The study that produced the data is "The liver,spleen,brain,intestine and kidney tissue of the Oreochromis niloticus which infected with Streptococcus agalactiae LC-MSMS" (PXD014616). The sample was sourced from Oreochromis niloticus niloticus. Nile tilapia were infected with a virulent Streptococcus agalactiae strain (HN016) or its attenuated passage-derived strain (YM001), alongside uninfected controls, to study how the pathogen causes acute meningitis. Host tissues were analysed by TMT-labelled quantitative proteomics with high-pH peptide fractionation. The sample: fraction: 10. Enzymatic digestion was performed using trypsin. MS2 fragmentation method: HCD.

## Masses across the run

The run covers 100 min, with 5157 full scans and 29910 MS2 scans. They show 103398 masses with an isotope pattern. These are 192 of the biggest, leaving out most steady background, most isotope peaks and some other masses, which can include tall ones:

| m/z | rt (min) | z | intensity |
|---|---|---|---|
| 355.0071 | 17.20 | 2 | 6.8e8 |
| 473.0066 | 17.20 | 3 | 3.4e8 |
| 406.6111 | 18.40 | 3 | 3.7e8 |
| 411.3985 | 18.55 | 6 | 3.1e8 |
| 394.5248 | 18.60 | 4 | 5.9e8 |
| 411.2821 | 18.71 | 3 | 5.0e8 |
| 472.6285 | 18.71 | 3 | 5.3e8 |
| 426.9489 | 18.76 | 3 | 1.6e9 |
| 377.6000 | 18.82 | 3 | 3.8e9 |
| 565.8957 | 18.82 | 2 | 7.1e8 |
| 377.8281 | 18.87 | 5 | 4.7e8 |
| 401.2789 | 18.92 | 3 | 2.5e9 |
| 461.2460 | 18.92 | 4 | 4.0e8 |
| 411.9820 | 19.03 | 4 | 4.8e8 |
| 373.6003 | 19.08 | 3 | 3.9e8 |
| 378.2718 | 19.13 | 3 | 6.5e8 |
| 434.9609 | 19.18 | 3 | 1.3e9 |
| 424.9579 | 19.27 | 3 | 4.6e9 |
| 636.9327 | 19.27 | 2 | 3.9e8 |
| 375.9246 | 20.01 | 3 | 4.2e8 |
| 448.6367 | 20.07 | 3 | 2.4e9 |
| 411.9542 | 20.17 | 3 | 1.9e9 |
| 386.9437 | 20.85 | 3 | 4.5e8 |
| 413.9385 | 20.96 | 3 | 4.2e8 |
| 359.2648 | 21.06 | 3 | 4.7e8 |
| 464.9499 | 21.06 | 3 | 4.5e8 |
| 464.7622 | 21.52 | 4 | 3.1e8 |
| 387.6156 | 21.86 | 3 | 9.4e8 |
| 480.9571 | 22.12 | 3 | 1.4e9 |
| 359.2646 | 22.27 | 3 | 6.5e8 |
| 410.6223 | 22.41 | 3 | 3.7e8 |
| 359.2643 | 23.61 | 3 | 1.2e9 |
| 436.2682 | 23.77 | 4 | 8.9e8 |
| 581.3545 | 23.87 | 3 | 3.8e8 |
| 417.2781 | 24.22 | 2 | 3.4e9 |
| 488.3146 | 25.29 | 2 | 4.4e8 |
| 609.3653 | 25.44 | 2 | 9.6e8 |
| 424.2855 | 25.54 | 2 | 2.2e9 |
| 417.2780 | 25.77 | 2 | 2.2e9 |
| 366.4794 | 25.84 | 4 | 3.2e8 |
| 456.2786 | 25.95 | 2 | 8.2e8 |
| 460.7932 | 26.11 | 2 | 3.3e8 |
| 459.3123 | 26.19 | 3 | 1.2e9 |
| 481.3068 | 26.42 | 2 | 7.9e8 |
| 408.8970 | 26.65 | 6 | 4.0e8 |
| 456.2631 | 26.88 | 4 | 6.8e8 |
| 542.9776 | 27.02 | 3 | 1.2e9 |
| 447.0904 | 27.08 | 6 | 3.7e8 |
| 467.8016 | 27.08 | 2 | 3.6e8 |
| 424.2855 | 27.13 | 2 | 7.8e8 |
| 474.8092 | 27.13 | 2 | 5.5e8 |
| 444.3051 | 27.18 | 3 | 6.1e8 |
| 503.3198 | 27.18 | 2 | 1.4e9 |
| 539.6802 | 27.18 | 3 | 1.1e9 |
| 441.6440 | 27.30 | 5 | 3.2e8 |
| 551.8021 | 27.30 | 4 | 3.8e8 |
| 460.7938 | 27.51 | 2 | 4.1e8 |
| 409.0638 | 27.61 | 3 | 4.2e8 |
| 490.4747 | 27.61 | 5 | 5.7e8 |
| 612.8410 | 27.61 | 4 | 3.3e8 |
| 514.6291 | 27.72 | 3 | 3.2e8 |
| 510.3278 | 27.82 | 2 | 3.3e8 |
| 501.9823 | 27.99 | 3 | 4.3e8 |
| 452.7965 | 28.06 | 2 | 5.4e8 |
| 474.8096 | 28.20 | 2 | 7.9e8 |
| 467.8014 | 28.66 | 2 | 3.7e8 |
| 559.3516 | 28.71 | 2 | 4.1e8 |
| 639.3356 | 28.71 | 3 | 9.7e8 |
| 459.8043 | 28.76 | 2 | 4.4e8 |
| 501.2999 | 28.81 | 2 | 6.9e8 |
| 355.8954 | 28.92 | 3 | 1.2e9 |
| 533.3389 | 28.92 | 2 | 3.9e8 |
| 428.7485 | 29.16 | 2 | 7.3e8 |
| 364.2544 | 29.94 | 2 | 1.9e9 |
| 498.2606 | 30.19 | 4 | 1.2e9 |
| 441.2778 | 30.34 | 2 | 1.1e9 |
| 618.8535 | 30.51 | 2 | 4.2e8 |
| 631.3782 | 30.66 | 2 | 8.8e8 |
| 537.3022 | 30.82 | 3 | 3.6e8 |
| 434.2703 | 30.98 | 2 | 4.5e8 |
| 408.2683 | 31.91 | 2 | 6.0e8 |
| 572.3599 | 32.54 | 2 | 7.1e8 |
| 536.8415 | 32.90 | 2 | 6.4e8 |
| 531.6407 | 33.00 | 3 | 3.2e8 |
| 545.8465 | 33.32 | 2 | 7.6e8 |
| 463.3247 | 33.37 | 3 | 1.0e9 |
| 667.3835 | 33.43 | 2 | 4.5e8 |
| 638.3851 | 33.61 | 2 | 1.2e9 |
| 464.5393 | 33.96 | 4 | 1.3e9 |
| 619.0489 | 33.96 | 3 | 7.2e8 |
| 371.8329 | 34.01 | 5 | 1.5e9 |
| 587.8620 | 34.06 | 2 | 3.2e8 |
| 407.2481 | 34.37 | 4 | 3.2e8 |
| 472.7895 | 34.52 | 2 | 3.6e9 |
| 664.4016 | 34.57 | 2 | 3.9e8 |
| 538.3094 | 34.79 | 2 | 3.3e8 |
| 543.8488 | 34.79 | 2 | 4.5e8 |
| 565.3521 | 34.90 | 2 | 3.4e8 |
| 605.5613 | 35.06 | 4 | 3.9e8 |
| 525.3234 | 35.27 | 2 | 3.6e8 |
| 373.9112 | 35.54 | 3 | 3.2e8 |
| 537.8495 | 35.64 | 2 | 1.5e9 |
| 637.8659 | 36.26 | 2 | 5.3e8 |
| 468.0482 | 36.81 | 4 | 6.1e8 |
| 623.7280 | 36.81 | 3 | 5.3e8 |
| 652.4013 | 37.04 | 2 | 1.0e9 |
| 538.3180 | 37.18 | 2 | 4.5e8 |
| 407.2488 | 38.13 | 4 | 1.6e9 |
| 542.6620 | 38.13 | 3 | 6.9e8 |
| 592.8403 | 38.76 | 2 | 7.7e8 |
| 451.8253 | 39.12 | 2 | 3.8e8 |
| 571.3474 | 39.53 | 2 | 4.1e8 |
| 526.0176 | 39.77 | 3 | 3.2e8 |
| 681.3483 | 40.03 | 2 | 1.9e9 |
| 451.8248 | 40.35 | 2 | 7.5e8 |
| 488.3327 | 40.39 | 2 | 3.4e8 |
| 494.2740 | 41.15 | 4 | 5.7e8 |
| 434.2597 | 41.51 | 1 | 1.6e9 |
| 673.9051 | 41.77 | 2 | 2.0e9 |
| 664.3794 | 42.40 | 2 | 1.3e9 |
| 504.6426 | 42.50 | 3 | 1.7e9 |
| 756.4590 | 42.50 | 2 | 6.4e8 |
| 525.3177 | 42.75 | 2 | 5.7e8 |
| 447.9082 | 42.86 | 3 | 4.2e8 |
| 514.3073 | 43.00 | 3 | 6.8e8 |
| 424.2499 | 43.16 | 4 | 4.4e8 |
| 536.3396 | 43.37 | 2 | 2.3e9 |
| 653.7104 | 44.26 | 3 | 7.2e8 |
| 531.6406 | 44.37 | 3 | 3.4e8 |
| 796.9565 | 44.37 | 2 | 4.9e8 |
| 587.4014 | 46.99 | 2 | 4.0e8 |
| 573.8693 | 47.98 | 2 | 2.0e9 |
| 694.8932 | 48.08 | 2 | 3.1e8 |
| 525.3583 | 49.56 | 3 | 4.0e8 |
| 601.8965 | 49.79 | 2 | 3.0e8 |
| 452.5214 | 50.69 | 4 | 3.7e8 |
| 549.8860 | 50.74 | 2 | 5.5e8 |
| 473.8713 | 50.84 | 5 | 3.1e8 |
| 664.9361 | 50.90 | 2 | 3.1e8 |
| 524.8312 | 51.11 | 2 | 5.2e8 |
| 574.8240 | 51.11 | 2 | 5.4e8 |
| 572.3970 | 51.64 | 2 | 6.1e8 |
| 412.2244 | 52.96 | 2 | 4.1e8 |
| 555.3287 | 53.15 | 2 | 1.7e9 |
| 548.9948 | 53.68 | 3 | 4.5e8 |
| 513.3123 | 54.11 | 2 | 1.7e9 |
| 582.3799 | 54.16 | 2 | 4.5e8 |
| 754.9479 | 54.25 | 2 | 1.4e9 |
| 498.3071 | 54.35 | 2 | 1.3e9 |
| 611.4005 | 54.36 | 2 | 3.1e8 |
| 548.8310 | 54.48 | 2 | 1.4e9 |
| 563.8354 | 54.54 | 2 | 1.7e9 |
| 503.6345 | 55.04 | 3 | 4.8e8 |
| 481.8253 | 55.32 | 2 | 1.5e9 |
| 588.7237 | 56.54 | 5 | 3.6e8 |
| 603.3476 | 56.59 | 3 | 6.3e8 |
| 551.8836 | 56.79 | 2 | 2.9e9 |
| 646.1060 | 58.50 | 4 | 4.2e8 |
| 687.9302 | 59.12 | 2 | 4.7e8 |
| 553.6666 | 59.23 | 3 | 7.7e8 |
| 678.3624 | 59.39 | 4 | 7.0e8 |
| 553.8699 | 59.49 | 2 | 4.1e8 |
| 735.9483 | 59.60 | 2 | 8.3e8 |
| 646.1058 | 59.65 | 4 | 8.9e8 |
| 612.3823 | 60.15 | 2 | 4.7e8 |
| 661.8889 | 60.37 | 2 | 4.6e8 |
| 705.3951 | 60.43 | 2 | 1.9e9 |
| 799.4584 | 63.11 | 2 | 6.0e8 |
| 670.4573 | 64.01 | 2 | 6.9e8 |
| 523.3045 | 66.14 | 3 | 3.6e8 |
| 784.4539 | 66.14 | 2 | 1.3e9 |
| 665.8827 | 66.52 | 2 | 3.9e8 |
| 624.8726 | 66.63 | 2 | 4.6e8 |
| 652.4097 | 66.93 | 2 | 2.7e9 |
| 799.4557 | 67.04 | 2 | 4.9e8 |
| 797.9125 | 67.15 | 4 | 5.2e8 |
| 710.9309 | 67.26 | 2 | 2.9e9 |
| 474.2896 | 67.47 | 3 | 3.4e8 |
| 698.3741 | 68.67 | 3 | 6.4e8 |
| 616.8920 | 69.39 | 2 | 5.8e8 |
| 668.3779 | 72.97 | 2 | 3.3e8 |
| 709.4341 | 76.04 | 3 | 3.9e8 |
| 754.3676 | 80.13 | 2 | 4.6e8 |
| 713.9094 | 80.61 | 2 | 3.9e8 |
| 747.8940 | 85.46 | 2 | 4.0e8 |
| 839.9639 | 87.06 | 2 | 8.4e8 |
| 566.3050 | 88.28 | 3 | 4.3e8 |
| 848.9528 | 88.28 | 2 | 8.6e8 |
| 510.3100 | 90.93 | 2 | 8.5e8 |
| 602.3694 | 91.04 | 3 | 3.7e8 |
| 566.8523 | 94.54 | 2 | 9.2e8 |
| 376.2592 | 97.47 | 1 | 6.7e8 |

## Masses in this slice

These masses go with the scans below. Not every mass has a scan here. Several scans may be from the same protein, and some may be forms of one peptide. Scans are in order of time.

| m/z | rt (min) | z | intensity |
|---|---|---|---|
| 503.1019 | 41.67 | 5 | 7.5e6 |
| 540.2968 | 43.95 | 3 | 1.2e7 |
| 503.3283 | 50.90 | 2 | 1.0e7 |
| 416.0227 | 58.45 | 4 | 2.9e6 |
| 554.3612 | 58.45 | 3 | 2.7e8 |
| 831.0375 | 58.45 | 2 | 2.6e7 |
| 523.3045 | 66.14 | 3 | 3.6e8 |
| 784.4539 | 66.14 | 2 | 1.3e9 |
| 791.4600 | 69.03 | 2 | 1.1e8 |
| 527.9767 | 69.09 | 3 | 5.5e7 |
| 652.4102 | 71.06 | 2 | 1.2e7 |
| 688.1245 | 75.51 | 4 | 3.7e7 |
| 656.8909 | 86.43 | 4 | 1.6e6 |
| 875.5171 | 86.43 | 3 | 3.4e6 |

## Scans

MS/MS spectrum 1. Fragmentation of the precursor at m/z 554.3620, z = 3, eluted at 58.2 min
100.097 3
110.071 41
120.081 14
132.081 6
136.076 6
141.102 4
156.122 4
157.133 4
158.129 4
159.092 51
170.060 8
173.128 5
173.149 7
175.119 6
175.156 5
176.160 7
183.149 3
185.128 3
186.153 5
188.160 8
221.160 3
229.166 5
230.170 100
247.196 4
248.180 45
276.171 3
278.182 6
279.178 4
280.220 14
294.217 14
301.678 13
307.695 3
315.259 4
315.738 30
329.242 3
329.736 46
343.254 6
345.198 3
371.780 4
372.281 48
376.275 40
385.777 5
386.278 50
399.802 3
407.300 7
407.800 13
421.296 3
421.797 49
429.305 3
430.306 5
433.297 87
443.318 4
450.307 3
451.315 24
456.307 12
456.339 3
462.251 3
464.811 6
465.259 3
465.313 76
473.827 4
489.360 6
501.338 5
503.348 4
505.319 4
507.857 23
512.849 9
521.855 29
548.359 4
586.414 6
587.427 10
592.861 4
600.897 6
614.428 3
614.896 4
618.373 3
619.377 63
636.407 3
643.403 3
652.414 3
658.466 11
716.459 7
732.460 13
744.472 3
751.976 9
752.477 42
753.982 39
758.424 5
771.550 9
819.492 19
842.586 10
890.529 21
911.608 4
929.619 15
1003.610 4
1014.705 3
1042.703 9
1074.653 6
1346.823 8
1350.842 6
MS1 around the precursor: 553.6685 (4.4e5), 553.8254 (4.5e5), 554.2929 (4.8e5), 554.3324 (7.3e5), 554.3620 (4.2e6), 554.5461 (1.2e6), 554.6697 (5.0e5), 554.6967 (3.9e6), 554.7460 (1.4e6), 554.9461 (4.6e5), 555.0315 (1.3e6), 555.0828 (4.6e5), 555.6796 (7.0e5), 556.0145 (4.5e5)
Ions assigned: 376.275 (y1 +K(+229.16)), 433.297 (y2 +G), 619.377 (y3 +W), 732.460 (y4 +L), 819.492 (y5 +S), 890.529 (y6 +A), 1003.610 (y7 +I), 1074.653 (y8 +A), 587.427 (b1 +(+229.16)-K(+229.16)), 294.217 (b1^2), 658.466 (b2 +A), 329.736 (b2^2), 771.550 (b3 +I), 386.278 (b3^2), 842.586 (b4 +A), 421.797 (b4^2), 929.619 (b5 +S), 465.313 (b5^2), 1042.703 (b6 +L), 521.855 (b6^2), 614.896 (b7^2 +W), 643.403 (b8^2 +G), 301.678 (y3-NH3^2), 911.608 (b5-H2O), 456.307 (b5-H2O^2), 512.849 (b6-H2O^2), 1014.705 (a6), 548.359 (p-H2O^3), 157.133 (internal-AI-CO), 185.128 (internal-AI), 159.092 (imm(W)), 230.170 (intact tag)
Rank 1: (+229.16)-K(+229.16)AIASLWGK(+229.16)
Probability: 99%

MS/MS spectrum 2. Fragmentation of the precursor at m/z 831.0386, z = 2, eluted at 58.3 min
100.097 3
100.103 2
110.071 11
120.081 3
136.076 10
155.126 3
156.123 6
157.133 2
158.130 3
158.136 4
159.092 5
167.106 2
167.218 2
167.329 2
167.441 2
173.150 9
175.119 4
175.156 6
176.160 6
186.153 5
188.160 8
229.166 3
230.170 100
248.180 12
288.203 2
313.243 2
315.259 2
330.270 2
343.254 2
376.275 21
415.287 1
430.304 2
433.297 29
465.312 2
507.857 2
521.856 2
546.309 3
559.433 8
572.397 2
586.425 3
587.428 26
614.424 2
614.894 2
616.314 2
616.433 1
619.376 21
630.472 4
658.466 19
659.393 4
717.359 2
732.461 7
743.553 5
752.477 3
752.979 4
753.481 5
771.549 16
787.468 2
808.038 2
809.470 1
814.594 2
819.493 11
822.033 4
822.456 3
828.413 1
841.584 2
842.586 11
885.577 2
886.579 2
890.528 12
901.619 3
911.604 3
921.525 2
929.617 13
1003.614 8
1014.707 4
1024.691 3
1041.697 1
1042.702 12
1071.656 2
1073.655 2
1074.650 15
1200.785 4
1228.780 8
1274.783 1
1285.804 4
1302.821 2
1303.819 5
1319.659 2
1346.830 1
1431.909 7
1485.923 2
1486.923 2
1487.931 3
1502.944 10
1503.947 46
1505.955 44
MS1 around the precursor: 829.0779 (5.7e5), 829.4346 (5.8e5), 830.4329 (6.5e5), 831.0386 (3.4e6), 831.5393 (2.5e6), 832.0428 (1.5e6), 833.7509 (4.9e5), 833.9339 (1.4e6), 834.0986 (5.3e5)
Same neutral mass as scan 1, at another charge and at about the same time. Shared peaks include scan 1's y1, y2, y3, y4, y5, y6, y7 and y8.
Ions assigned: 376.275 (y1 +K(+229.16)), 433.297 (y2 +G), 619.376 (y3 +W), 732.461 (y4 +L), 819.493 (y5 +S), 890.528 (y6 +A), 1003.614 (y7 +I), 1074.650 (y8 +A), 587.428 (b1 +(+229.16)-K(+229.16)), 658.466 (b2 +A), 771.549 (b3 +I), 842.586 (b4 +A), 929.617 (b5 +S), 465.312 (b5^2), 1042.702 (b6 +L), 521.856 (b6^2), 1228.780 (b7 +W), 614.894 (b7^2), 1285.804 (b8 +G), 415.287 (y2-H2O), 911.604 (b5-H2O), 1024.691 (b6-H2O), 559.433 (a1), 630.472 (a2), 743.553 (a3), 814.594 (a4), 901.619 (a5), 1014.707 (a6), 1200.785 (a7), 822.033 (p-H2O^2), 159.092 (imm(W)), 230.170 (intact tag)
Rank 1: (+229.16)-K(+229.16)AIASLWGK(+229.16)
Probability: 99%

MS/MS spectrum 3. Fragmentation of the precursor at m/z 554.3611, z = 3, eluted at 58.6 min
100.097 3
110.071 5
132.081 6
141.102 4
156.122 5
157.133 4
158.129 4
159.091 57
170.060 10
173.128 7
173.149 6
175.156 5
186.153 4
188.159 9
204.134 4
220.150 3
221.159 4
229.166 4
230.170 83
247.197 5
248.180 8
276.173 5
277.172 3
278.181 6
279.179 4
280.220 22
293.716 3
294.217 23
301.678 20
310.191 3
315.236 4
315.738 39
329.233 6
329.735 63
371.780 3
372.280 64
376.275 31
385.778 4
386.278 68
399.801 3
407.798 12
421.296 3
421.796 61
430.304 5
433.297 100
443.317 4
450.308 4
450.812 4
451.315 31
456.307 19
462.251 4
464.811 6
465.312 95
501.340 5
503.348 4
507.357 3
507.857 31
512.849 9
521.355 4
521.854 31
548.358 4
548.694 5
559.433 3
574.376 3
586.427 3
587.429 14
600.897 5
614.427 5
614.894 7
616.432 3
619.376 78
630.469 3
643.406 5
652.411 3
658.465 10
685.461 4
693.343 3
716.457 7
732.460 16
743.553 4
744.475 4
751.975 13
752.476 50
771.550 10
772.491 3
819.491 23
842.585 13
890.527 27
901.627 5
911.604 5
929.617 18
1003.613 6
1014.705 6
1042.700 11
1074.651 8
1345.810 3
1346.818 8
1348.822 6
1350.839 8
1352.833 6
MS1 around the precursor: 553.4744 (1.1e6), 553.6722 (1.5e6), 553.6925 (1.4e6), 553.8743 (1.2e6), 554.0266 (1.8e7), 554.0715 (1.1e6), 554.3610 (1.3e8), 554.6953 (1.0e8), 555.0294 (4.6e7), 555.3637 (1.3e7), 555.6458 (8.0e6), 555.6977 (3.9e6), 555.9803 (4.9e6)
Same neutral mass as scan 2, at another charge and at about the same time. The peaks in common include that scan's y1, y2, y3, y4, y5, y6, y7 and y8.
Ions assigned: 376.275 (y1 +K(+229.16)), 433.297 (y2 +G), 619.376 (y3 +W), 310.191 (y3^2), 732.460 (y4 +L), 819.491 (y5 +S), 890.527 (y6 +A), 1003.613 (y7 +I), 1074.651 (y8 +A), 587.429 (b1 +(+229.16)-K(+229.16)), 294.217 (b1^2), 658.465 (b2 +A), 329.735 (b2^2), 771.550 (b3 +I), 386.278 (b3^2), 842.585 (b4 +A), 421.796 (b4^2), 929.617 (b5 +S), 465.312 (b5^2), 1042.700 (b6 +L), 521.854 (b6^2), 614.894 (b7^2 +W), 643.406 (b8^2 +G), 301.678 (y3-NH3^2), 911.604 (b5-H2O), 456.307 (b5-H2O^2), 512.849 (b6-H2O^2), 559.433 (a1), 630.469 (a2), 743.553 (a3), 901.627 (a5), 1014.705 (a6), 548.358 (p-H2O^3), 159.091 (imm(W)), 230.170 (intact tag), 548.694 (p-H2O^3 isotope)
Rank 1: (+229.16)-K(+229.16)AIASLWGK(+229.16)
Probability: 99%

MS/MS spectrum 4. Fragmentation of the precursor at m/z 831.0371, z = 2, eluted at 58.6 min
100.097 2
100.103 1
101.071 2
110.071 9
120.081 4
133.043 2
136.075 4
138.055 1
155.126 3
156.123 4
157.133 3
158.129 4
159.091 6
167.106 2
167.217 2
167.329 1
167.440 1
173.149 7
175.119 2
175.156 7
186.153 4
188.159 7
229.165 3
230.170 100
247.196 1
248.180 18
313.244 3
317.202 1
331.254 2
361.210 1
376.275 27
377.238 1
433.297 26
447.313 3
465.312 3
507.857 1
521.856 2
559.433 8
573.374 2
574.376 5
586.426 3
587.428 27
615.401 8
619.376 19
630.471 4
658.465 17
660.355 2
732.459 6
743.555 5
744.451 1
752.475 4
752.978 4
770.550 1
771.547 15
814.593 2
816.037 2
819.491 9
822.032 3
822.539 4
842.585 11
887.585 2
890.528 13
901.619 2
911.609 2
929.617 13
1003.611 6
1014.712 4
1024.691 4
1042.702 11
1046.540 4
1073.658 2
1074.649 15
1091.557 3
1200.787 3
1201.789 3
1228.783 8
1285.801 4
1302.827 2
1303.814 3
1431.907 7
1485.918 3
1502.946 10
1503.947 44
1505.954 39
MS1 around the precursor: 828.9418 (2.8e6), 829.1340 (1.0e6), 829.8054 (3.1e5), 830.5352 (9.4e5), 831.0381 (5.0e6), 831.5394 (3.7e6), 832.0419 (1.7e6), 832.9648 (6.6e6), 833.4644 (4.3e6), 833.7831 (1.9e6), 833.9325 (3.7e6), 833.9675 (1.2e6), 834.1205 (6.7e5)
Same neutral mass as scan 3, in a different charge state and at about the same time. The peaks in common include that scan's y1, y2, y3, y4, y5, y6, y7 and y8.
Ions assigned: 376.275 (y1 +K(+229.16)), 433.297 (y2 +G), 619.376 (y3 +W), 732.459 (y4 +L), 819.491 (y5 +S), 890.528 (y6 +A), 1003.611 (y7 +I), 1074.649 (y8 +A), 587.428 (b1 +(+229.16)-K(+229.16)), 658.465 (b2 +A), 771.547 (b3 +I), 842.585 (b4 +A), 929.617 (b5 +S), 465.312 (b5^2), 1042.702 (b6 +L), 521.856 (b6^2), 1228.783 (b7 +W), 1285.801 (b8 +G), 911.609 (b5-H2O), 1024.691 (b6-H2O), 559.433 (a1), 630.471 (a2), 743.555 (a3), 814.593 (a4), 901.619 (a5), 1014.712 (a6), 1200.787 (a7), 822.032 (p-H2O^2), 159.091 (imm(W)), 230.170 (intact tag), 822.539 (p-H2O^2 isotope), 1201.789 (a7 isotope)
Rank 1: (+229.16)-K(+229.16)AIASLWGK(+229.16)
Probability: 99%

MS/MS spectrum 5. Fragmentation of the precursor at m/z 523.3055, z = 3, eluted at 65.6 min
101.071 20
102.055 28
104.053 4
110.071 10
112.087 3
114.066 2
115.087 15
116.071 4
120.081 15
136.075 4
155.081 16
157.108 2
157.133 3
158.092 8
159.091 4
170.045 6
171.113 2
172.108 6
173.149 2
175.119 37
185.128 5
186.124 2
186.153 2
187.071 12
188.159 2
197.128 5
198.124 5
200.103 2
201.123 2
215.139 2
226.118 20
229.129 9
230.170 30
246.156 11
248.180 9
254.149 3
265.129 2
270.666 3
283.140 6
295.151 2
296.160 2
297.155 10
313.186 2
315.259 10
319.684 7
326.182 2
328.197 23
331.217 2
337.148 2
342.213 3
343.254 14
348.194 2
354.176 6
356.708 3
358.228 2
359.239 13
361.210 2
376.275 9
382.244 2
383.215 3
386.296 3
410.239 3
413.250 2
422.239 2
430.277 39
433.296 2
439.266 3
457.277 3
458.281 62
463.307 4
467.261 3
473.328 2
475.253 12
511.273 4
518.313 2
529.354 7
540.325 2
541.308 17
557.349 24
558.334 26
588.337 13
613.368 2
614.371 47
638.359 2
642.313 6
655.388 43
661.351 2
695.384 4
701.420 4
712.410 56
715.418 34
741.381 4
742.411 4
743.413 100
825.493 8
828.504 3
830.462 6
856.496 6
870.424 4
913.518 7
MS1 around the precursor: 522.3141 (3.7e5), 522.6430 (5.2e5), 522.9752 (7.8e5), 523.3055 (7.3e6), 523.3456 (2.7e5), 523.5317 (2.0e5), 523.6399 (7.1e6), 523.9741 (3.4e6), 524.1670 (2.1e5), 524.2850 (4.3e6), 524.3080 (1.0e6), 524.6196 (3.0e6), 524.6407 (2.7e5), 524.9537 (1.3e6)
Ions assigned: 175.119 (y1 +R), 246.156 (y2 +A), 359.239 (y3 +L), 430.277 (y4 +A), 558.334 (y5 +Q), 655.388 (y6 +P), 328.197 (y6^2), 712.410 (y7 +G), 356.708 (y7^2), 825.493 (y8 +I), 413.250 (y8^2), 343.254 (b1 +(+229.16)-I), 458.281 (b2 +D), 557.349 (b3 +V), 614.371 (b4 +G), 743.413 (b5 +E), 856.496 (b6 +I), 913.518 (b7 +G), 157.108 (y1-H2O), 158.092 (y1-NH3), 229.129 (y2-NH3), 342.213 (y3-NH3), 541.308 (y5-NH3), 638.359 (y6-NH3), 319.684 (y6-NH3^2), 695.384 (y7-NH3), 348.194 (y7-NH3^2), 315.259 (a1), 529.354 (a3), 715.418 (a5), 828.504 (a6), 155.081 (internal-GP), 157.133 (internal-AL-CO), 171.113 (internal-IG), 172.108 (internal-QA-CO), 185.128 (internal-AL), 187.071 (internal-GE), 198.124 (internal-PQ-CO), 200.103 (internal-QA), 226.118 (internal-PQ), 283.140 (internal-GPQ), 297.155 (internal-PQA), 313.186 (internal-QAL), 354.176 (internal-GPQA), 410.239 (internal-PQAL), 101.071 (imm(Q)), 102.055 (imm(E)), 112.087 (imm(R-NH3)), 230.170 (intact tag)
Rank 1: (+229.16)-IDVGEIGPQALAR
Probability: 99%

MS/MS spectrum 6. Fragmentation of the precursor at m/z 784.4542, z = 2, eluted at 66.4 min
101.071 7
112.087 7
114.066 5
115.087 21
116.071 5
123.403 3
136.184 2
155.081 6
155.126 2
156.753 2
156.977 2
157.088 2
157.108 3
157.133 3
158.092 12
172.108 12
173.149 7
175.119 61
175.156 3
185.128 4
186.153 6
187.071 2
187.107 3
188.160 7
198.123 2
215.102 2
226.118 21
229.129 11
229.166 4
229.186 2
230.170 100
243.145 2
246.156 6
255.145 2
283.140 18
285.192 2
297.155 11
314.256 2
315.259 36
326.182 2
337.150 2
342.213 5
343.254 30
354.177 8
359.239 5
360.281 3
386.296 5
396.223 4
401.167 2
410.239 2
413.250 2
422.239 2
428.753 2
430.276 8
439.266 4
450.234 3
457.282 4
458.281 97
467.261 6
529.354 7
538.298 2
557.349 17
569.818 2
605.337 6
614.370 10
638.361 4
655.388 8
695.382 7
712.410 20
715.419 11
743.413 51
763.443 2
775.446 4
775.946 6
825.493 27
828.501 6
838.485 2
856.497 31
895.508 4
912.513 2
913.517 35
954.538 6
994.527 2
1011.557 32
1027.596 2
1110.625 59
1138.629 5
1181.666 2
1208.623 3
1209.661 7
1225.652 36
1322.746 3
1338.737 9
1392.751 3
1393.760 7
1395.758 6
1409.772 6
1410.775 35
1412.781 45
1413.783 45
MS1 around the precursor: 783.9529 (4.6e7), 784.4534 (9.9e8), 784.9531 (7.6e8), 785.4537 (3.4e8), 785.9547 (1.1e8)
Same neutral mass as scan 5, in a different charge state. Shared peaks include scan 5's y1, y2, y3, y4, y6, y7, y8 and y8^2.
Ions assigned: 175.119 (y1 +R), 246.156 (y2 +A), 359.239 (y3 +L), 430.276 (y4 +A), 655.388 (y6 +PQ), 712.410 (y7 +G), 825.493 (y8 +I), 413.250 (y8^2), 954.538 (y9 +E), 1011.557 (y10 +G), 1110.625 (y11 +V), 1225.652 (y12 +D), 343.254 (b1 +(+229.16)-I), 458.281 (b2 +D), 557.349 (b3 +V), 614.370 (b4 +G), 743.413 (b5 +E), 856.497 (b6 +I), 913.517 (b7 +G), 1138.629 (b9 +PQ), 1209.661 (b10 +A), 1322.746 (b11 +L), 157.108 (y1-H2O), 158.092 (y1-NH3), 229.129 (y2-NH3), 342.213 (y3-NH3), 638.361 (y6-NH3), 695.382 (y7-NH3), 994.527 (y10-NH3), 1208.623 (y12-NH3), 838.485 (b6-H2O), 895.508 (b7-H2O), 315.259 (a1), 529.354 (a3), 715.419 (a5), 828.501 (a6), 1181.666 (a10), 775.446 (p-H2O^2), 775.946 (p-NH3^2), 155.081 (internal-GP), 157.133 (internal-AL-CO), 185.128 (internal-AL), 187.071 (internal-GE), 187.107 (internal-DV-CO), 198.123 (internal-PQ-CO), 215.102 (internal-DV), 226.118 (internal-PQ), 283.140 (internal-GPQ), 297.155 (internal-PQA), 354.177 (internal-GPQA), 396.223 (internal-IGPQ), 401.167 (internal-DVGE), 410.239 (internal-PQAL), 101.071 (imm(Q)), 112.087 (imm(R-NH3)), 230.170 (intact tag)
Rank 1: (+229.16)-IDVGEIGPQALAR
Probability: 99%

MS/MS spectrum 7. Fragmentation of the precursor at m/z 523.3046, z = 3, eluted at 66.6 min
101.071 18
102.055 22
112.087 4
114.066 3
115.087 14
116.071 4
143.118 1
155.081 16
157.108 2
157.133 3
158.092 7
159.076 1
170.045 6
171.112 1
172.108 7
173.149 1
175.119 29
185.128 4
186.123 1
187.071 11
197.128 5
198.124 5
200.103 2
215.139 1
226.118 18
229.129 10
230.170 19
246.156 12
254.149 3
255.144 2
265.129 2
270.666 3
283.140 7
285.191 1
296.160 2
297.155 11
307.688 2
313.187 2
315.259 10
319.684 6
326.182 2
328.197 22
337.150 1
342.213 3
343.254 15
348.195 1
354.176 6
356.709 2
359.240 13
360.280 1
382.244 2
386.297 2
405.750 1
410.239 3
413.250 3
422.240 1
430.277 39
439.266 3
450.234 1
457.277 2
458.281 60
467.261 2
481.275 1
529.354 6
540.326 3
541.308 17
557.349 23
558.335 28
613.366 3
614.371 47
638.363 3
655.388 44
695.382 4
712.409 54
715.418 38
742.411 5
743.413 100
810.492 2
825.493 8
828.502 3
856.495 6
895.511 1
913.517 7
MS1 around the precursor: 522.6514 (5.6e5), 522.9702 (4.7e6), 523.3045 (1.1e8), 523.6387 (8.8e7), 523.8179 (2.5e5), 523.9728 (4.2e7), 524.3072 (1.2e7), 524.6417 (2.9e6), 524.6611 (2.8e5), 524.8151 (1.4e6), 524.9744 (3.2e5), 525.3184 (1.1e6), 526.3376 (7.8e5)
Same neutral mass as scan 6, at another charge and at about the same time. Shared peaks include that scan's y1, y2, y3, y4, y6, y7, y8 and y8^2.
Ions assigned: 175.119 (y1 +R), 246.156 (y2 +A), 359.240 (y3 +L), 430.277 (y4 +A), 558.335 (y5 +Q), 655.388 (y6 +P), 328.197 (y6^2), 712.409 (y7 +G), 356.709 (y7^2), 825.493 (y8 +I), 413.250 (y8^2), 343.254 (b1 +(+229.16)-I), 458.281 (b2 +D), 557.349 (b3 +V), 614.371 (b4 +G), 743.413 (b5 +E), 856.495 (b6 +I), 913.517 (b7 +G), 157.108 (y1-H2O), 158.092 (y1-NH3), 229.129 (y2-NH3), 342.213 (y3-NH3), 541.308 (y5-NH3), 638.363 (y6-NH3), 319.684 (y6-NH3^2), 695.382 (y7-NH3), 348.195 (y7-NH3^2), 895.511 (b7-H2O), 315.259 (a1), 529.354 (a3), 715.418 (a5), 828.502 (a6), 143.118 (internal-IG-CO), 155.081 (internal-GP), 157.133 (internal-AL-CO), 159.076 (internal-GE-CO), 171.112 (internal-IG), 172.108 (internal-QA-CO), 185.128 (internal-AL), 187.071 (internal-GE), 198.124 (internal-PQ-CO), 200.103 (internal-QA), 226.118 (internal-PQ), 283.140 (internal-GPQ), 297.155 (internal-PQA), 313.187 (internal-QAL), 354.176 (internal-GPQA), 410.239 (internal-PQAL), 481.275 (internal-PQALA), 101.071 (imm(Q)), 102.055 (imm(E)), 112.087 (imm(R-NH3)), 230.170 (intact tag)
Rank 1: (+229.16)-IDVGEIGPQALAR
Probability: 99%

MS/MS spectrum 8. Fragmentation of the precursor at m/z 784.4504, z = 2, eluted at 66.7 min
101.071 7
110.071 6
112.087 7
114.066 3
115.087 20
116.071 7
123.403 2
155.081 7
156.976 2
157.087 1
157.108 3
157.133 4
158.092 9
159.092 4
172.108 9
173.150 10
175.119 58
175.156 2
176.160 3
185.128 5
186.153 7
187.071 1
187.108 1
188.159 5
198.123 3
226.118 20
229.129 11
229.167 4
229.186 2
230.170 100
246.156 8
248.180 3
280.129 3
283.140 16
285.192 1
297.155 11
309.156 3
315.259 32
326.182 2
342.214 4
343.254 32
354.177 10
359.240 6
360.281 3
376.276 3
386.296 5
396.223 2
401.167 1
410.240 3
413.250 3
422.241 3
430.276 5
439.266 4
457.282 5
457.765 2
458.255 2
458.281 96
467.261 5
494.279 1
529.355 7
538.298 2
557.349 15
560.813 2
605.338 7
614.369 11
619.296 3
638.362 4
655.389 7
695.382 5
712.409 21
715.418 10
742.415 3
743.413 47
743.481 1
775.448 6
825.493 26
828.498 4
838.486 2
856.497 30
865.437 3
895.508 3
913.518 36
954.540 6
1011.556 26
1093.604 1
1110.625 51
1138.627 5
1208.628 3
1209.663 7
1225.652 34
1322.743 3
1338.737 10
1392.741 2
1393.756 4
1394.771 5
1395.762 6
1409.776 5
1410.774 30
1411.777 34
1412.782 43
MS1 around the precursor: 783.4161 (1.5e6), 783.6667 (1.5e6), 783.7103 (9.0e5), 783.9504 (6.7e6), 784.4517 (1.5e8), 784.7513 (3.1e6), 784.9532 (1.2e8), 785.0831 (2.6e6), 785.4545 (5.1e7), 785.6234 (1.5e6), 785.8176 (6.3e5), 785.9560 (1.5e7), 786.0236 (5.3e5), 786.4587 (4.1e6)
The same neutral mass as scan 7, in a different charge state and at about the same time. Recurring here: scan 7's y1, y2, y3, y4, y6, y7, y8 and y8^2.
Ions assigned: 175.119 (y1 +R), 246.156 (y2 +A), 359.240 (y3 +L), 430.276 (y4 +A), 655.389 (y6 +PQ), 712.409 (y7 +G), 825.493 (y8 +I), 413.250 (y8^2), 954.540 (y9 +E), 1011.556 (y10 +G), 1110.625 (y11 +V), 1225.652 (y12 +D), 343.254 (b1 +(+229.16)-I), 458.281 (b2 +D), 557.349 (b3 +V), 614.369 (b4 +G), 743.413 (b5 +E), 856.497 (b6 +I), 913.518 (b7 +G), 1138.627 (b9 +PQ), 1209.663 (b10 +A), 1322.743 (b11 +L), 157.108 (y1-H2O), 158.092 (y1-NH3), 229.129 (y2-NH3), 342.214 (y3-NH3), 638.362 (y6-NH3), 695.382 (y7-NH3), 1093.604 (y11-NH3), 1208.628 (y12-NH3), 838.486 (b6-H2O), 895.508 (b7-H2O), 315.259 (a1), 529.355 (a3), 715.418 (a5), 828.498 (a6), 775.448 (p-H2O^2), 155.081 (internal-GP), 157.133 (internal-AL-CO), 185.128 (internal-AL), 187.071 (internal-GE), 198.123 (internal-PQ-CO), 226.118 (internal-PQ), 283.140 (internal-GPQ), 297.155 (internal-PQA), 354.177 (internal-GPQA), 396.223 (internal-IGPQ), 401.167 (internal-DVGE), 410.240 (internal-PQAL), 101.071 (imm(Q)), 112.087 (imm(R-NH3)), 230.170 (intact tag)
Rank 1: (+229.16)-IDVGEIGPQALAR
Probability: 99%

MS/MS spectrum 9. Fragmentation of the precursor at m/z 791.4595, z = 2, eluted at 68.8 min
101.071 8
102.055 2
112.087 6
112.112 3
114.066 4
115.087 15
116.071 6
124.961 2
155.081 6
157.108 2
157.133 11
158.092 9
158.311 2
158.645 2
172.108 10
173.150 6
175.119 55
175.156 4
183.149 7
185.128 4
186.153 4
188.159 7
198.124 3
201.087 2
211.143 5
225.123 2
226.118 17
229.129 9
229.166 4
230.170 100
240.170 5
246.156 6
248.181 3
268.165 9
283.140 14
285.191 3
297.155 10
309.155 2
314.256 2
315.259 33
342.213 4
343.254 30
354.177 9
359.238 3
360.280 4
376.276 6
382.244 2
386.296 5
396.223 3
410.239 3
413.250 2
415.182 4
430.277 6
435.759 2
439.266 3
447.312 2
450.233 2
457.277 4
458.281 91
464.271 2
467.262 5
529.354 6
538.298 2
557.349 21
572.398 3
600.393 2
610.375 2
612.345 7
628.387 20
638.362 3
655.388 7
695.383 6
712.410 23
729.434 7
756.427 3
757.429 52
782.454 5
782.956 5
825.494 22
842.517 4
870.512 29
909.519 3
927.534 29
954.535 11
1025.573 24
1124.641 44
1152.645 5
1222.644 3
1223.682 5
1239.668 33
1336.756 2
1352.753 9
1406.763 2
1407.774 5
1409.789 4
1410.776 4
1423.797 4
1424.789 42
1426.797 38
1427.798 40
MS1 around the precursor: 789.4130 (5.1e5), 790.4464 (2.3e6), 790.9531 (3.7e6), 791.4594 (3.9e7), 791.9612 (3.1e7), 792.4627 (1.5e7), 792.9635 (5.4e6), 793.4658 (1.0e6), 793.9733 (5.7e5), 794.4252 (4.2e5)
Ions assigned: 175.119 (y1 +R), 246.156 (y2 +A), 359.238 (y3 +L), 430.277 (y4 +A), 655.388 (y6 +PQ), 712.410 (y7 +G), 825.494 (y8 +I), 413.250 (y8^2), 954.535 (y9 +E), 1025.573 (y10 +A), 1124.641 (y11 +V), 1239.668 (y12 +D), 343.254 (b1 +(+229.16)-I), 458.281 (b2 +D), 557.349 (b3 +V), 628.387 (b4 +A), 757.429 (b5 +E), 870.512 (b6 +I), 927.534 (b7 +G), 1152.645 (b9 +PQ), 1223.682 (b10 +A), 1336.756 (b11 +L), 157.108 (y1-H2O), 158.092 (y1-NH3), 229.129 (y2-NH3), 342.213 (y3-NH3), 638.362 (y6-NH3), 695.383 (y7-NH3), 1222.644 (y12-NH3), 610.375 (b4-H2O), 909.519 (b7-H2O), 315.259 (a1), 529.354 (a3), 600.393 (a4), 729.434 (a5), 842.517 (a6), 782.454 (p-H2O^2), 155.081 (internal-GP), 157.133 (internal-AL-CO), 185.128 (internal-AL), 198.124 (internal-PQ-CO), 201.087 (internal-AE), 226.118 (internal-PQ), 268.165 (internal-IGP), 283.140 (internal-GPQ), 297.155 (internal-PQA), 354.177 (internal-GPQA), 396.223 (internal-IGPQ), 410.239 (internal-PQAL), 415.182 (internal-DVAE), 101.071 (imm(Q)), 102.055 (imm(E)), 112.087 (imm(R-NH3)), 230.170 (intact tag), 782.956 (p-H2O^2 isotope)
Rank 1: (+229.16)-IDVAEIGPQALAR
Probability: 99%

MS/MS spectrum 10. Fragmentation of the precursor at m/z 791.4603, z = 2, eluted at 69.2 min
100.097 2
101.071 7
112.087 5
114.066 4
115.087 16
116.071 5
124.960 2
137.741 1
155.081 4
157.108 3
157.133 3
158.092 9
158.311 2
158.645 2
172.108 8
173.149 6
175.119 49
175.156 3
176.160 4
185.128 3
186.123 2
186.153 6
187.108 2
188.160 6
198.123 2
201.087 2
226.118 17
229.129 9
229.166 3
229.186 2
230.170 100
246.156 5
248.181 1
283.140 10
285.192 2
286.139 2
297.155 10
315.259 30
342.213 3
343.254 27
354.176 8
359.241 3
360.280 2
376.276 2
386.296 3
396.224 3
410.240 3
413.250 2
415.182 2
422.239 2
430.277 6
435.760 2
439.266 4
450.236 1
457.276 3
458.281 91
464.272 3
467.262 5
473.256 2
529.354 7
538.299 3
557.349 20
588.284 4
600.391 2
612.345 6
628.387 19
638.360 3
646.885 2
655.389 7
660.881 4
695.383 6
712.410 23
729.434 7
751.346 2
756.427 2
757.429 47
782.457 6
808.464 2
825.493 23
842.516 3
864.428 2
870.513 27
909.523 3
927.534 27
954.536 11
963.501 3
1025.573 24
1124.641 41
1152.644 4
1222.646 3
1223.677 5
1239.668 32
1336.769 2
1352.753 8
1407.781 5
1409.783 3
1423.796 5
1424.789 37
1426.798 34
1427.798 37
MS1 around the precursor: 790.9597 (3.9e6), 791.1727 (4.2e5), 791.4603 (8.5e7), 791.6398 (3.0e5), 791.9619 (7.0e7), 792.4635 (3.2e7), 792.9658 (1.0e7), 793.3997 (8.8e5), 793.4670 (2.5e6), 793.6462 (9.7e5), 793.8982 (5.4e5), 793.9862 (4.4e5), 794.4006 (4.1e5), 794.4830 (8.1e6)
Same precursor as scan 9 and at about the same time. Shared peaks include scan 9's y6, y7, y8, y8^2, y9, y10, y11 and y12.
Ions assigned: 175.119 (y1 +R), 246.156 (y2 +A), 359.241 (y3 +L), 430.277 (y4 +A), 655.389 (y6 +PQ), 712.410 (y7 +G), 825.493 (y8 +I), 413.250 (y8^2), 954.536 (y9 +E), 1025.573 (y10 +A), 1124.641 (y11 +V), 1239.668 (y12 +D), 343.254 (b1 +(+229.16)-I), 458.281 (b2 +D), 557.349 (b3 +V), 628.387 (b4 +A), 757.429 (b5 +E), 870.513 (b6 +I), 927.534 (b7 +G), 1152.644 (b9 +PQ), 1223.677 (b10 +A), 1336.769 (b11 +L), 157.108 (y1-H2O), 158.092 (y1-NH3), 229.129 (y2-NH3), 342.213 (y3-NH3), 638.360 (y6-NH3), 695.383 (y7-NH3), 808.464 (y8-NH3), 1222.646 (y12-NH3), 909.523 (b7-H2O), 315.259 (a1), 529.354 (a3), 600.391 (a4), 729.434 (a5), 842.516 (a6), 782.457 (p-H2O^2), 155.081 (internal-GP), 157.133 (internal-AL-CO), 185.128 (internal-AL), 198.123 (internal-PQ-CO), 201.087 (internal-AE), 226.118 (internal-PQ), 283.140 (internal-GPQ), 286.139 (internal-DVA), 297.155 (internal-PQA), 354.176 (internal-GPQA), 396.224 (internal-IGPQ), 410.240 (internal-PQAL), 415.182 (internal-DVAE), 101.071 (imm(Q)), 112.087 (imm(R-NH3)), 230.170 (intact tag)
Rank 1: (+229.16)-IDVAEIGPQALAR
Probability: 99%

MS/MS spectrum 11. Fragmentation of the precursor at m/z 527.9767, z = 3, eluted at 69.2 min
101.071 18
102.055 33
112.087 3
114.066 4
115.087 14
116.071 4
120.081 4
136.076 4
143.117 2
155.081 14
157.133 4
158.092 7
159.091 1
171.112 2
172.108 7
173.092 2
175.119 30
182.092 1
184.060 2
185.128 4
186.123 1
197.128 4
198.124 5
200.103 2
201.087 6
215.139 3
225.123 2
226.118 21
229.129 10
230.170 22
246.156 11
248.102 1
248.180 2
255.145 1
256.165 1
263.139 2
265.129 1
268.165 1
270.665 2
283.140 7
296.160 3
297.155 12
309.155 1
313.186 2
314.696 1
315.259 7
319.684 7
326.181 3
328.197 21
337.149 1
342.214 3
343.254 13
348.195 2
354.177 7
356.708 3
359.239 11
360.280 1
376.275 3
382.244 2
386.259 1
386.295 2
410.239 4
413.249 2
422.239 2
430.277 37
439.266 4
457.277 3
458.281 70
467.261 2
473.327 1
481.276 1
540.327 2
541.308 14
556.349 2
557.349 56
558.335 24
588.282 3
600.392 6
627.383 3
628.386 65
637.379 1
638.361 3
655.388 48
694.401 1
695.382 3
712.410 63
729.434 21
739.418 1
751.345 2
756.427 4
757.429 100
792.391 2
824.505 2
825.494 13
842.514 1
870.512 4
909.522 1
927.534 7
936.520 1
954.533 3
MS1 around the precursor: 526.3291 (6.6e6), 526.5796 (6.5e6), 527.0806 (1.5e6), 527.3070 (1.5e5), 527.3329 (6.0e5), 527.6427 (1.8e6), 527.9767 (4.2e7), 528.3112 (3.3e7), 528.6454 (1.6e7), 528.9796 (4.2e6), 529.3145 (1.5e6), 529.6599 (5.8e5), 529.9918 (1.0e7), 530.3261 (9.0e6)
Same neutral mass as scan 10, at another charge and at about the same time. Shared peaks include scan 10's y2, y3, y4, y6, y7, y8, y8^2 and y9.
Ions assigned: 175.119 (y1 +R), 246.156 (y2 +A), 359.239 (y3 +L), 430.277 (y4 +A), 558.335 (y5 +Q), 655.388 (y6 +P), 328.197 (y6^2), 712.410 (y7 +G), 356.708 (y7^2), 825.494 (y8 +I), 413.249 (y8^2), 954.533 (y9 +E), 343.254 (b1 +(+229.16)-I), 458.281 (b2 +D), 557.349 (b3 +V), 628.386 (b4 +A), 757.429 (b5 +E), 870.512 (b6 +I), 927.534 (b7 +G), 158.092 (y1-NH3), 229.129 (y2-NH3), 342.214 (y3-NH3), 541.308 (y5-NH3), 638.361 (y6-NH3), 319.684 (y6-NH3^2), 695.382 (y7-NH3), 348.195 (y7-NH3^2), 936.520 (y9-H2O), 739.418 (b5-H2O), 909.522 (b7-H2O), 315.259 (a1), 600.392 (a4), 729.434 (a5), 842.514 (a6), 143.117 (internal-VA-CO), 155.081 (internal-GP), 157.133 (internal-AL-CO), 171.112 (internal-VA), 172.108 (internal-QA-CO), 173.092 (internal-AE-CO), 185.128 (internal-AL), 198.124 (internal-PQ-CO), 200.103 (internal-QA), 201.087 (internal-AE), 226.118 (internal-PQ), 256.165 (internal-ALA), 268.165 (internal-IGP), 283.140 (internal-GPQ), 297.155 (internal-PQA), 313.186 (internal-QAL), 354.177 (internal-GPQA), 410.239 (internal-PQAL), 481.276 (internal-PQALA), 101.071 (imm(Q)), 102.055 (imm(E)), 112.087 (imm(R-NH3)), 230.170 (intact tag)
Rank 1: (+229.16)-IDVAEIGPQALAR
Probability: 99%

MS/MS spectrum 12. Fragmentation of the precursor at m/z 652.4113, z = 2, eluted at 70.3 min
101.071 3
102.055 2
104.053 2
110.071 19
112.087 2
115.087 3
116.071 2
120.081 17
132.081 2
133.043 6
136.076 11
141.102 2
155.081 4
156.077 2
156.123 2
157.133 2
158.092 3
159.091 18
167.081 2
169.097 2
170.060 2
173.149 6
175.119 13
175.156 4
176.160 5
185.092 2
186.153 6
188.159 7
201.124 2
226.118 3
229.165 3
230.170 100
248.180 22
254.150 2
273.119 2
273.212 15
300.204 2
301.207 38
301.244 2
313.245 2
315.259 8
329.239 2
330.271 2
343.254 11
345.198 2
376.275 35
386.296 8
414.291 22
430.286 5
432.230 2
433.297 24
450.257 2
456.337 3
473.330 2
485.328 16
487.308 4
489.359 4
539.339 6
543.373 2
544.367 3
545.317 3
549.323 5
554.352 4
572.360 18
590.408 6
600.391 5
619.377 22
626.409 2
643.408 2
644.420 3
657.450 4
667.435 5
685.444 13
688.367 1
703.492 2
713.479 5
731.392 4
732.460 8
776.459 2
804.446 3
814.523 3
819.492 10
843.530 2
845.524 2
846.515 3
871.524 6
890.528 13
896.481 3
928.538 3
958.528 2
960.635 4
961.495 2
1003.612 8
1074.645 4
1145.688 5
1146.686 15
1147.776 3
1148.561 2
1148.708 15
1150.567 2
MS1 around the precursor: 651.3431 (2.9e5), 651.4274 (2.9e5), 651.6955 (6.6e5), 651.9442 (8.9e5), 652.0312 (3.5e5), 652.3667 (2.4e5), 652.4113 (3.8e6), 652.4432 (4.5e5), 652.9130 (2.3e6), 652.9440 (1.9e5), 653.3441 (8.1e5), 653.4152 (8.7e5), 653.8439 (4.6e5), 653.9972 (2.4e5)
Against scan 4, this peptide measures about 357.25 Da lighter. Shared peaks include that scan's y1, y2, y3, y4, y5, y6 and y7. Shifted by that mass: scan 4's b2 to 301.207 (b1 here), b3 to 414.291 (b2 here), b4 to 485.328 (b3 here), b5 to 572.360 (b4 here), b6 to 685.444 (b5 here).
Ions assigned: 376.275 (y1 +K(+229.16)), 433.297 (y2 +G), 619.377 (y3 +W), 732.460 (y4 +L), 819.492 (y5 +S), 890.528 (y6 +A), 1003.612 (y7 +I), 301.207 (b1 +(+229.16)-A), 414.291 (b2 +I), 485.328 (b3 +A), 572.360 (b4 +S), 685.444 (b5 +L), 871.524 (b6 +W), 928.538 (b7 +G), 554.352 (b4-H2O), 667.435 (b5-H2O), 273.212 (a1), 386.296 (a2), 544.367 (a4), 657.450 (a5), 843.530 (a6), 643.408 (p-H2O^2), 159.091 (imm(W)), 230.170 (intact tag)
Rank 1: (+229.16)-AIASLWGK(+229.16)
Probability: 99%

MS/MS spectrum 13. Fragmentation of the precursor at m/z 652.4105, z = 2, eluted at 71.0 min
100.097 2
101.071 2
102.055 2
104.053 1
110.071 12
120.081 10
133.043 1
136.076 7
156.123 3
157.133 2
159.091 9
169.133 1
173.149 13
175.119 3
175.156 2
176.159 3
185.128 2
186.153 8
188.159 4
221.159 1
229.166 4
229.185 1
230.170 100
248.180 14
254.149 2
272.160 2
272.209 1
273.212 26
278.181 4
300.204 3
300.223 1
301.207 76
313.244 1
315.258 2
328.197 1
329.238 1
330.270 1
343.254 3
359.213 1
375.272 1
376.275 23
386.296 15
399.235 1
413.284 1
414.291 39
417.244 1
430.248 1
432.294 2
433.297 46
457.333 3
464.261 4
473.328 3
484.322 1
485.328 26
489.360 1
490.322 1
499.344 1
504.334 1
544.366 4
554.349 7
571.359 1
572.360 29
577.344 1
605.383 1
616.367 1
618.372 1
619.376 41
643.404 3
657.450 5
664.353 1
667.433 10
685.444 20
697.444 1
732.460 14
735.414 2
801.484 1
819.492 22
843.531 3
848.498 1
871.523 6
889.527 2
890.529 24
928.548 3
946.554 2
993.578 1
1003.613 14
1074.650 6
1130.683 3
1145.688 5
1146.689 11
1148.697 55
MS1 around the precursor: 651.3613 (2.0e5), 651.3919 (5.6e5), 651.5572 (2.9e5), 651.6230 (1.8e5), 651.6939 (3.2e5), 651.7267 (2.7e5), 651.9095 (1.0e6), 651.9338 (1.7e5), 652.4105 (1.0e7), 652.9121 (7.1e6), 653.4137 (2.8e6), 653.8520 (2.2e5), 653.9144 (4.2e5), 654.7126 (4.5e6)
The same precursor as scan 12. Shared peaks include scan 12's b7, y1, y2, y3, y4, y5, y6 and y7.
Ions assigned: 376.275 (y1 +K(+229.16)), 433.297 (y2 +G), 619.376 (y3 +W), 732.460 (y4 +L), 819.492 (y5 +S), 890.529 (y6 +A), 1003.613 (y7 +I), 301.207 (b1 +(+229.16)-A), 414.291 (b2 +I), 485.328 (b3 +A), 572.360 (b4 +S), 685.444 (b5 +L), 871.523 (b6 +W), 928.548 (b7 +G), 801.484 (y5-H2O), 554.349 (b4-H2O), 667.433 (b5-H2O), 273.212 (a1), 386.296 (a2), 457.333 (a3), 544.366 (a4), 657.450 (a5), 843.531 (a6), 643.404 (p-H2O^2), 157.133 (internal-IA-CO), 185.128 (internal-IA), 254.149 (internal-IAS-H2O), 272.160 (internal-IAS), 159.091 (imm(W)), 230.170 (intact tag)
Rank 1: (+229.16)-AIASLWGK(+229.16)
Probability: 99%

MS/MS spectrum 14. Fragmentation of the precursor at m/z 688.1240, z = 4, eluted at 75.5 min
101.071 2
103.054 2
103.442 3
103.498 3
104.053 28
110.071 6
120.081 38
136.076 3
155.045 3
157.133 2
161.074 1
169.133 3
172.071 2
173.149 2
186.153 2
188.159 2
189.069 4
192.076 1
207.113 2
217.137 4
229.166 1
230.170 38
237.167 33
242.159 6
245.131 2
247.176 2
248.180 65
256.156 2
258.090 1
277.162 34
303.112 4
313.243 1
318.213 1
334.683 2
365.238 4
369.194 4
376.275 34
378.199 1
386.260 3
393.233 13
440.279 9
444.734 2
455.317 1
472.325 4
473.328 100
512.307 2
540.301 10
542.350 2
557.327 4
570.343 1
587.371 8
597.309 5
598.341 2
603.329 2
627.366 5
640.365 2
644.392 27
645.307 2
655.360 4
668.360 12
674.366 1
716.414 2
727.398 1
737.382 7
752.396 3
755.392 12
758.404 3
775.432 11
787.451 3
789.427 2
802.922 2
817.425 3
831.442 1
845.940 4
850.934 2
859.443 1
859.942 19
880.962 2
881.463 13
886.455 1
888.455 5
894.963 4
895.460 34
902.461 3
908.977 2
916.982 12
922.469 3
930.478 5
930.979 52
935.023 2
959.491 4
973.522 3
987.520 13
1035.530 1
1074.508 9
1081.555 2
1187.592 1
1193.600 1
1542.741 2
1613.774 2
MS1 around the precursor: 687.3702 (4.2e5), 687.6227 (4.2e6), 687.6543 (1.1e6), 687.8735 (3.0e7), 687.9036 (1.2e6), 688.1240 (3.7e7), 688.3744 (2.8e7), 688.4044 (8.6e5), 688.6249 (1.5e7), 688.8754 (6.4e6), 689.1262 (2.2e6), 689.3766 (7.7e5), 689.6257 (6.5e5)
Ions assigned: 376.275 (y1 +K(+229.16)), 473.328 (y2 +P), 237.167 (y2^2), 587.371 (y3 +N), 644.392 (y4 +G), 393.233 (b1 +(+229.16)-Y), 540.301 (b2 +F), 455.317 (y2-H2O), 570.343 (y3-NH3), 627.366 (y4-NH3), 440.279 (b3-H2O^2), 365.238 (a1), 512.307 (a2), 104.053 (imm(M)), 120.081 (imm(F)), 136.076 (imm(Y)), 230.170 (intact tag)
Rank 1: (+229.16)-YFK(+229.16)AFGDLSTN(+0.98)AAIM(+15.99)GNPK(+229.16)
Probability: 65%
Close rivals: (+229.16)-YFK(+229.16)AFGDLSTNAAIM(+15.99)GNPK(+229.16) selected as M+1 [10%]; something else [25%]
A deamidated peptide is hard to tell from a heavier isotope of the unmodified one.

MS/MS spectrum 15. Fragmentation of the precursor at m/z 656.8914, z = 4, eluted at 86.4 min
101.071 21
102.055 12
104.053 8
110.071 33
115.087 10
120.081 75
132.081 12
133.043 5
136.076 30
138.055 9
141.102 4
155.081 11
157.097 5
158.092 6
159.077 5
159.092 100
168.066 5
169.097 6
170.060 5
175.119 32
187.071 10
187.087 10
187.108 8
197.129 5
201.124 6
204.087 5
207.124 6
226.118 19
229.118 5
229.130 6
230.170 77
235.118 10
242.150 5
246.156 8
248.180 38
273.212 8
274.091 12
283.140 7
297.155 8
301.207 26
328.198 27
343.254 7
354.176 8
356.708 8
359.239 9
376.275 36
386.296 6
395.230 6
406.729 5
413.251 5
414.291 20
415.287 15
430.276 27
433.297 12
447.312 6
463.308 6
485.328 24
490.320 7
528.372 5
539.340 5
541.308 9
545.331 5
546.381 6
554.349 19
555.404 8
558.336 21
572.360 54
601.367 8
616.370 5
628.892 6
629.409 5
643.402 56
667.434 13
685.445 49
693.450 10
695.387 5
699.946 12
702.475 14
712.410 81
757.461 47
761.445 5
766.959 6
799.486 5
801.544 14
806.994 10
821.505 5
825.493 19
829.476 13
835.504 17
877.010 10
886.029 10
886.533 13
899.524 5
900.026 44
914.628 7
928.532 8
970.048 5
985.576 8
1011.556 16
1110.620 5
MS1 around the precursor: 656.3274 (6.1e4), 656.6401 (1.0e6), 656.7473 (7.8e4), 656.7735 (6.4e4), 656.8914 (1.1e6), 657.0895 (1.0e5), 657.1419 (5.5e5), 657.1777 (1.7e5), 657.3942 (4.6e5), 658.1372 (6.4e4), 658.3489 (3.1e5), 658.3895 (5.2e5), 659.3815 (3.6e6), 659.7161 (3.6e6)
Ions assigned: 175.119 (y1 +R), 246.156 (y2 +A), 359.239 (y3 +L), 430.276 (y4 +A), 558.336 (y5 +Q), 328.198 (y6^2 +P), 712.410 (y7 +G), 356.708 (y7^2), 825.493 (y8 +I), 413.251 (y8^2), 1011.556 (y10 +GE), 1110.620 (y11 +V), 877.010 (y15^2), 970.048 (y16^2 +W), 301.207 (b1 +(+229.16)-A), 414.291 (b2 +I), 485.328 (b3 +A), 572.360 (b4 +S), 685.445 (b5 +L), 643.402 (b8^2 +WGK(+229.16)), 699.946 (b9^2 +I), 757.461 (b10^2 +D), 806.994 (b11^2 +V), 835.504 (b12^2 +G), 900.026 (b13^2 +E), 158.092 (y1-NH3), 229.130 (y2-NH3), 541.308 (y5-NH3), 695.387 (y7-NH3), 554.349 (b4-H2O), 667.434 (b5-H2O), 273.212 (a1), 386.296 (a2), 155.081 (internal-GP), 157.097 (internal-VG), 159.077 (internal-AS), 187.071 (internal-GE), 201.124 (internal-SL), 226.118 (internal-PQ), 229.118 (internal-ID), 283.140 (internal-GPQ), 297.155 (internal-PQA), 354.176 (internal-GPQA), 415.287 (internal-GK(+229.16)), 528.372 (internal-GK(+229.16)I), 601.367 (internal-WGK(+229.16)), 101.071 (imm(Q)), 102.055 (imm(E)), 159.092 (imm(W)), 230.170 (intact tag)
Rank 1: (+229.16)-AIASLWGK(+229.16)IDVGEIGPQALAR selected as M+1
Probability: 99%

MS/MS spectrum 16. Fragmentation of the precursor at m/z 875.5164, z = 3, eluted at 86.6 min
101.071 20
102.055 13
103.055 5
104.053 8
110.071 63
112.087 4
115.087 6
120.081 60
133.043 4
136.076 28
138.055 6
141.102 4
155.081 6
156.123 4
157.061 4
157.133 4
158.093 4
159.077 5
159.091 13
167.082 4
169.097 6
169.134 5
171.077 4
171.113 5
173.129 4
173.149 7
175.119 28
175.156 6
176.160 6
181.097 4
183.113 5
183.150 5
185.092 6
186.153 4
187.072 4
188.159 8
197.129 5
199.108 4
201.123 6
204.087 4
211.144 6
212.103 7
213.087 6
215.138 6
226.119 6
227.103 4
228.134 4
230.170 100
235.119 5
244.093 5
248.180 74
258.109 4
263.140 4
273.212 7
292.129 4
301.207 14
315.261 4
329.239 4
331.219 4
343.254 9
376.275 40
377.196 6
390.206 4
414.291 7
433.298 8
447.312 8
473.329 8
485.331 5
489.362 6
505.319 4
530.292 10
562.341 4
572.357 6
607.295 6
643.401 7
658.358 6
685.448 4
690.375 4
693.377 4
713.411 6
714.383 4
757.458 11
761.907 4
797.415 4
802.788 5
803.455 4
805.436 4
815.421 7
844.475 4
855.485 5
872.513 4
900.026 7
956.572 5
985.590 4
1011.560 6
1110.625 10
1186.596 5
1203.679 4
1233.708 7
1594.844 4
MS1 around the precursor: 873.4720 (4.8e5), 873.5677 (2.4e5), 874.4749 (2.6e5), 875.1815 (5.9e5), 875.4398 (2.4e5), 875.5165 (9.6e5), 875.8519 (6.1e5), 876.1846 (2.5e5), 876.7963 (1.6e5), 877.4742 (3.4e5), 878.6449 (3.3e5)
Ions assigned: 175.119 (y1 +R), 1011.560 (y10), 1110.625 (y11 +V), 301.207 (b1 +(+229.16)-A), 414.291 (b2 +I), 485.331 (b3 +A), 572.357 (b4 +S), 685.448 (b5 +L), 643.401 (b8^2 +WGK(+229.16)), 757.458 (b10^2 +ID), 900.026 (b13^2 +VGE), 956.572 (b14^2 +I), 158.093 (y1-NH3), 273.212 (a1), 101.071 (imm(Q)), 102.055 (imm(E)), 112.087 (imm(R-NH3)), 159.091 (imm(W)), 230.170 (intact tag)
Rank 1: (+229.16)-AIASLWGK(+229.16)IDVGEIGPQALAR selected as M+1
Probability: 90%

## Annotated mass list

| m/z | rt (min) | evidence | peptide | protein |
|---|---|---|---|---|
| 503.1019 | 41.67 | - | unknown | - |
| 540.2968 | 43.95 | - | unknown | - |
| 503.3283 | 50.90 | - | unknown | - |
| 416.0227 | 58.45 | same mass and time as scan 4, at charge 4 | (+229.16)-K(+229.16)AIASLWGK(+229.16) | a variant or close relative of HBE1 |
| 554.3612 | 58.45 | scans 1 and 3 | (+229.16)-K(+229.16)AIASLWGK(+229.16) | a variant or close relative of HBE1 |
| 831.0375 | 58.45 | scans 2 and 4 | (+229.16)-K(+229.16)AIASLWGK(+229.16) | a variant or close relative of HBE1 |
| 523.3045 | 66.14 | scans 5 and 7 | (+229.16)-IDVGEIGPQALAR | a variant or close relative of HBE1 |
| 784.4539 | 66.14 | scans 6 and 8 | (+229.16)-IDVGEIGPQALAR | a variant or close relative of HBE1 |
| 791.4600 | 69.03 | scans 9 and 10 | (+229.16)-IDVAEIGPQALAR | a variant or close relative of HBE1 |
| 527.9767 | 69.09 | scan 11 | (+229.16)-IDVAEIGPQALAR | a variant or close relative of HBE1 |
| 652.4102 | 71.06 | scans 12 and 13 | (+229.16)-AIASLWGK(+229.16) | a variant or close relative of HBE1 |
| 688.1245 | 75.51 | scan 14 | (+229.16)-YFK(+229.16)AFGDLSTN(+0.98)AAIM(+15.99)GNPK(+229.16) (uncertain) | a variant or close relative of HBE1, if the peptide is right |
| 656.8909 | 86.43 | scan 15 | (+229.16)-AIASLWGK(+229.16)IDVGEIGPQALAR selected as M+1 | a variant or close relative of HBE1 |
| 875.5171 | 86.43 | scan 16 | (+229.16)-AIASLWGK(+229.16)IDVGEIGPQALAR selected as M+1 | a variant or close relative of HBE1 |

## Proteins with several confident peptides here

- Scans 1, 2, 3, 4, 5, 6, 7, 8, 9, 10, 11, 12, 13, 15 and 16: 5 peptides of Hemoglobin subunit epsilon 1 (HBE1, A0A669DNM1) or of its close relatives. Scan 14 may belong here too.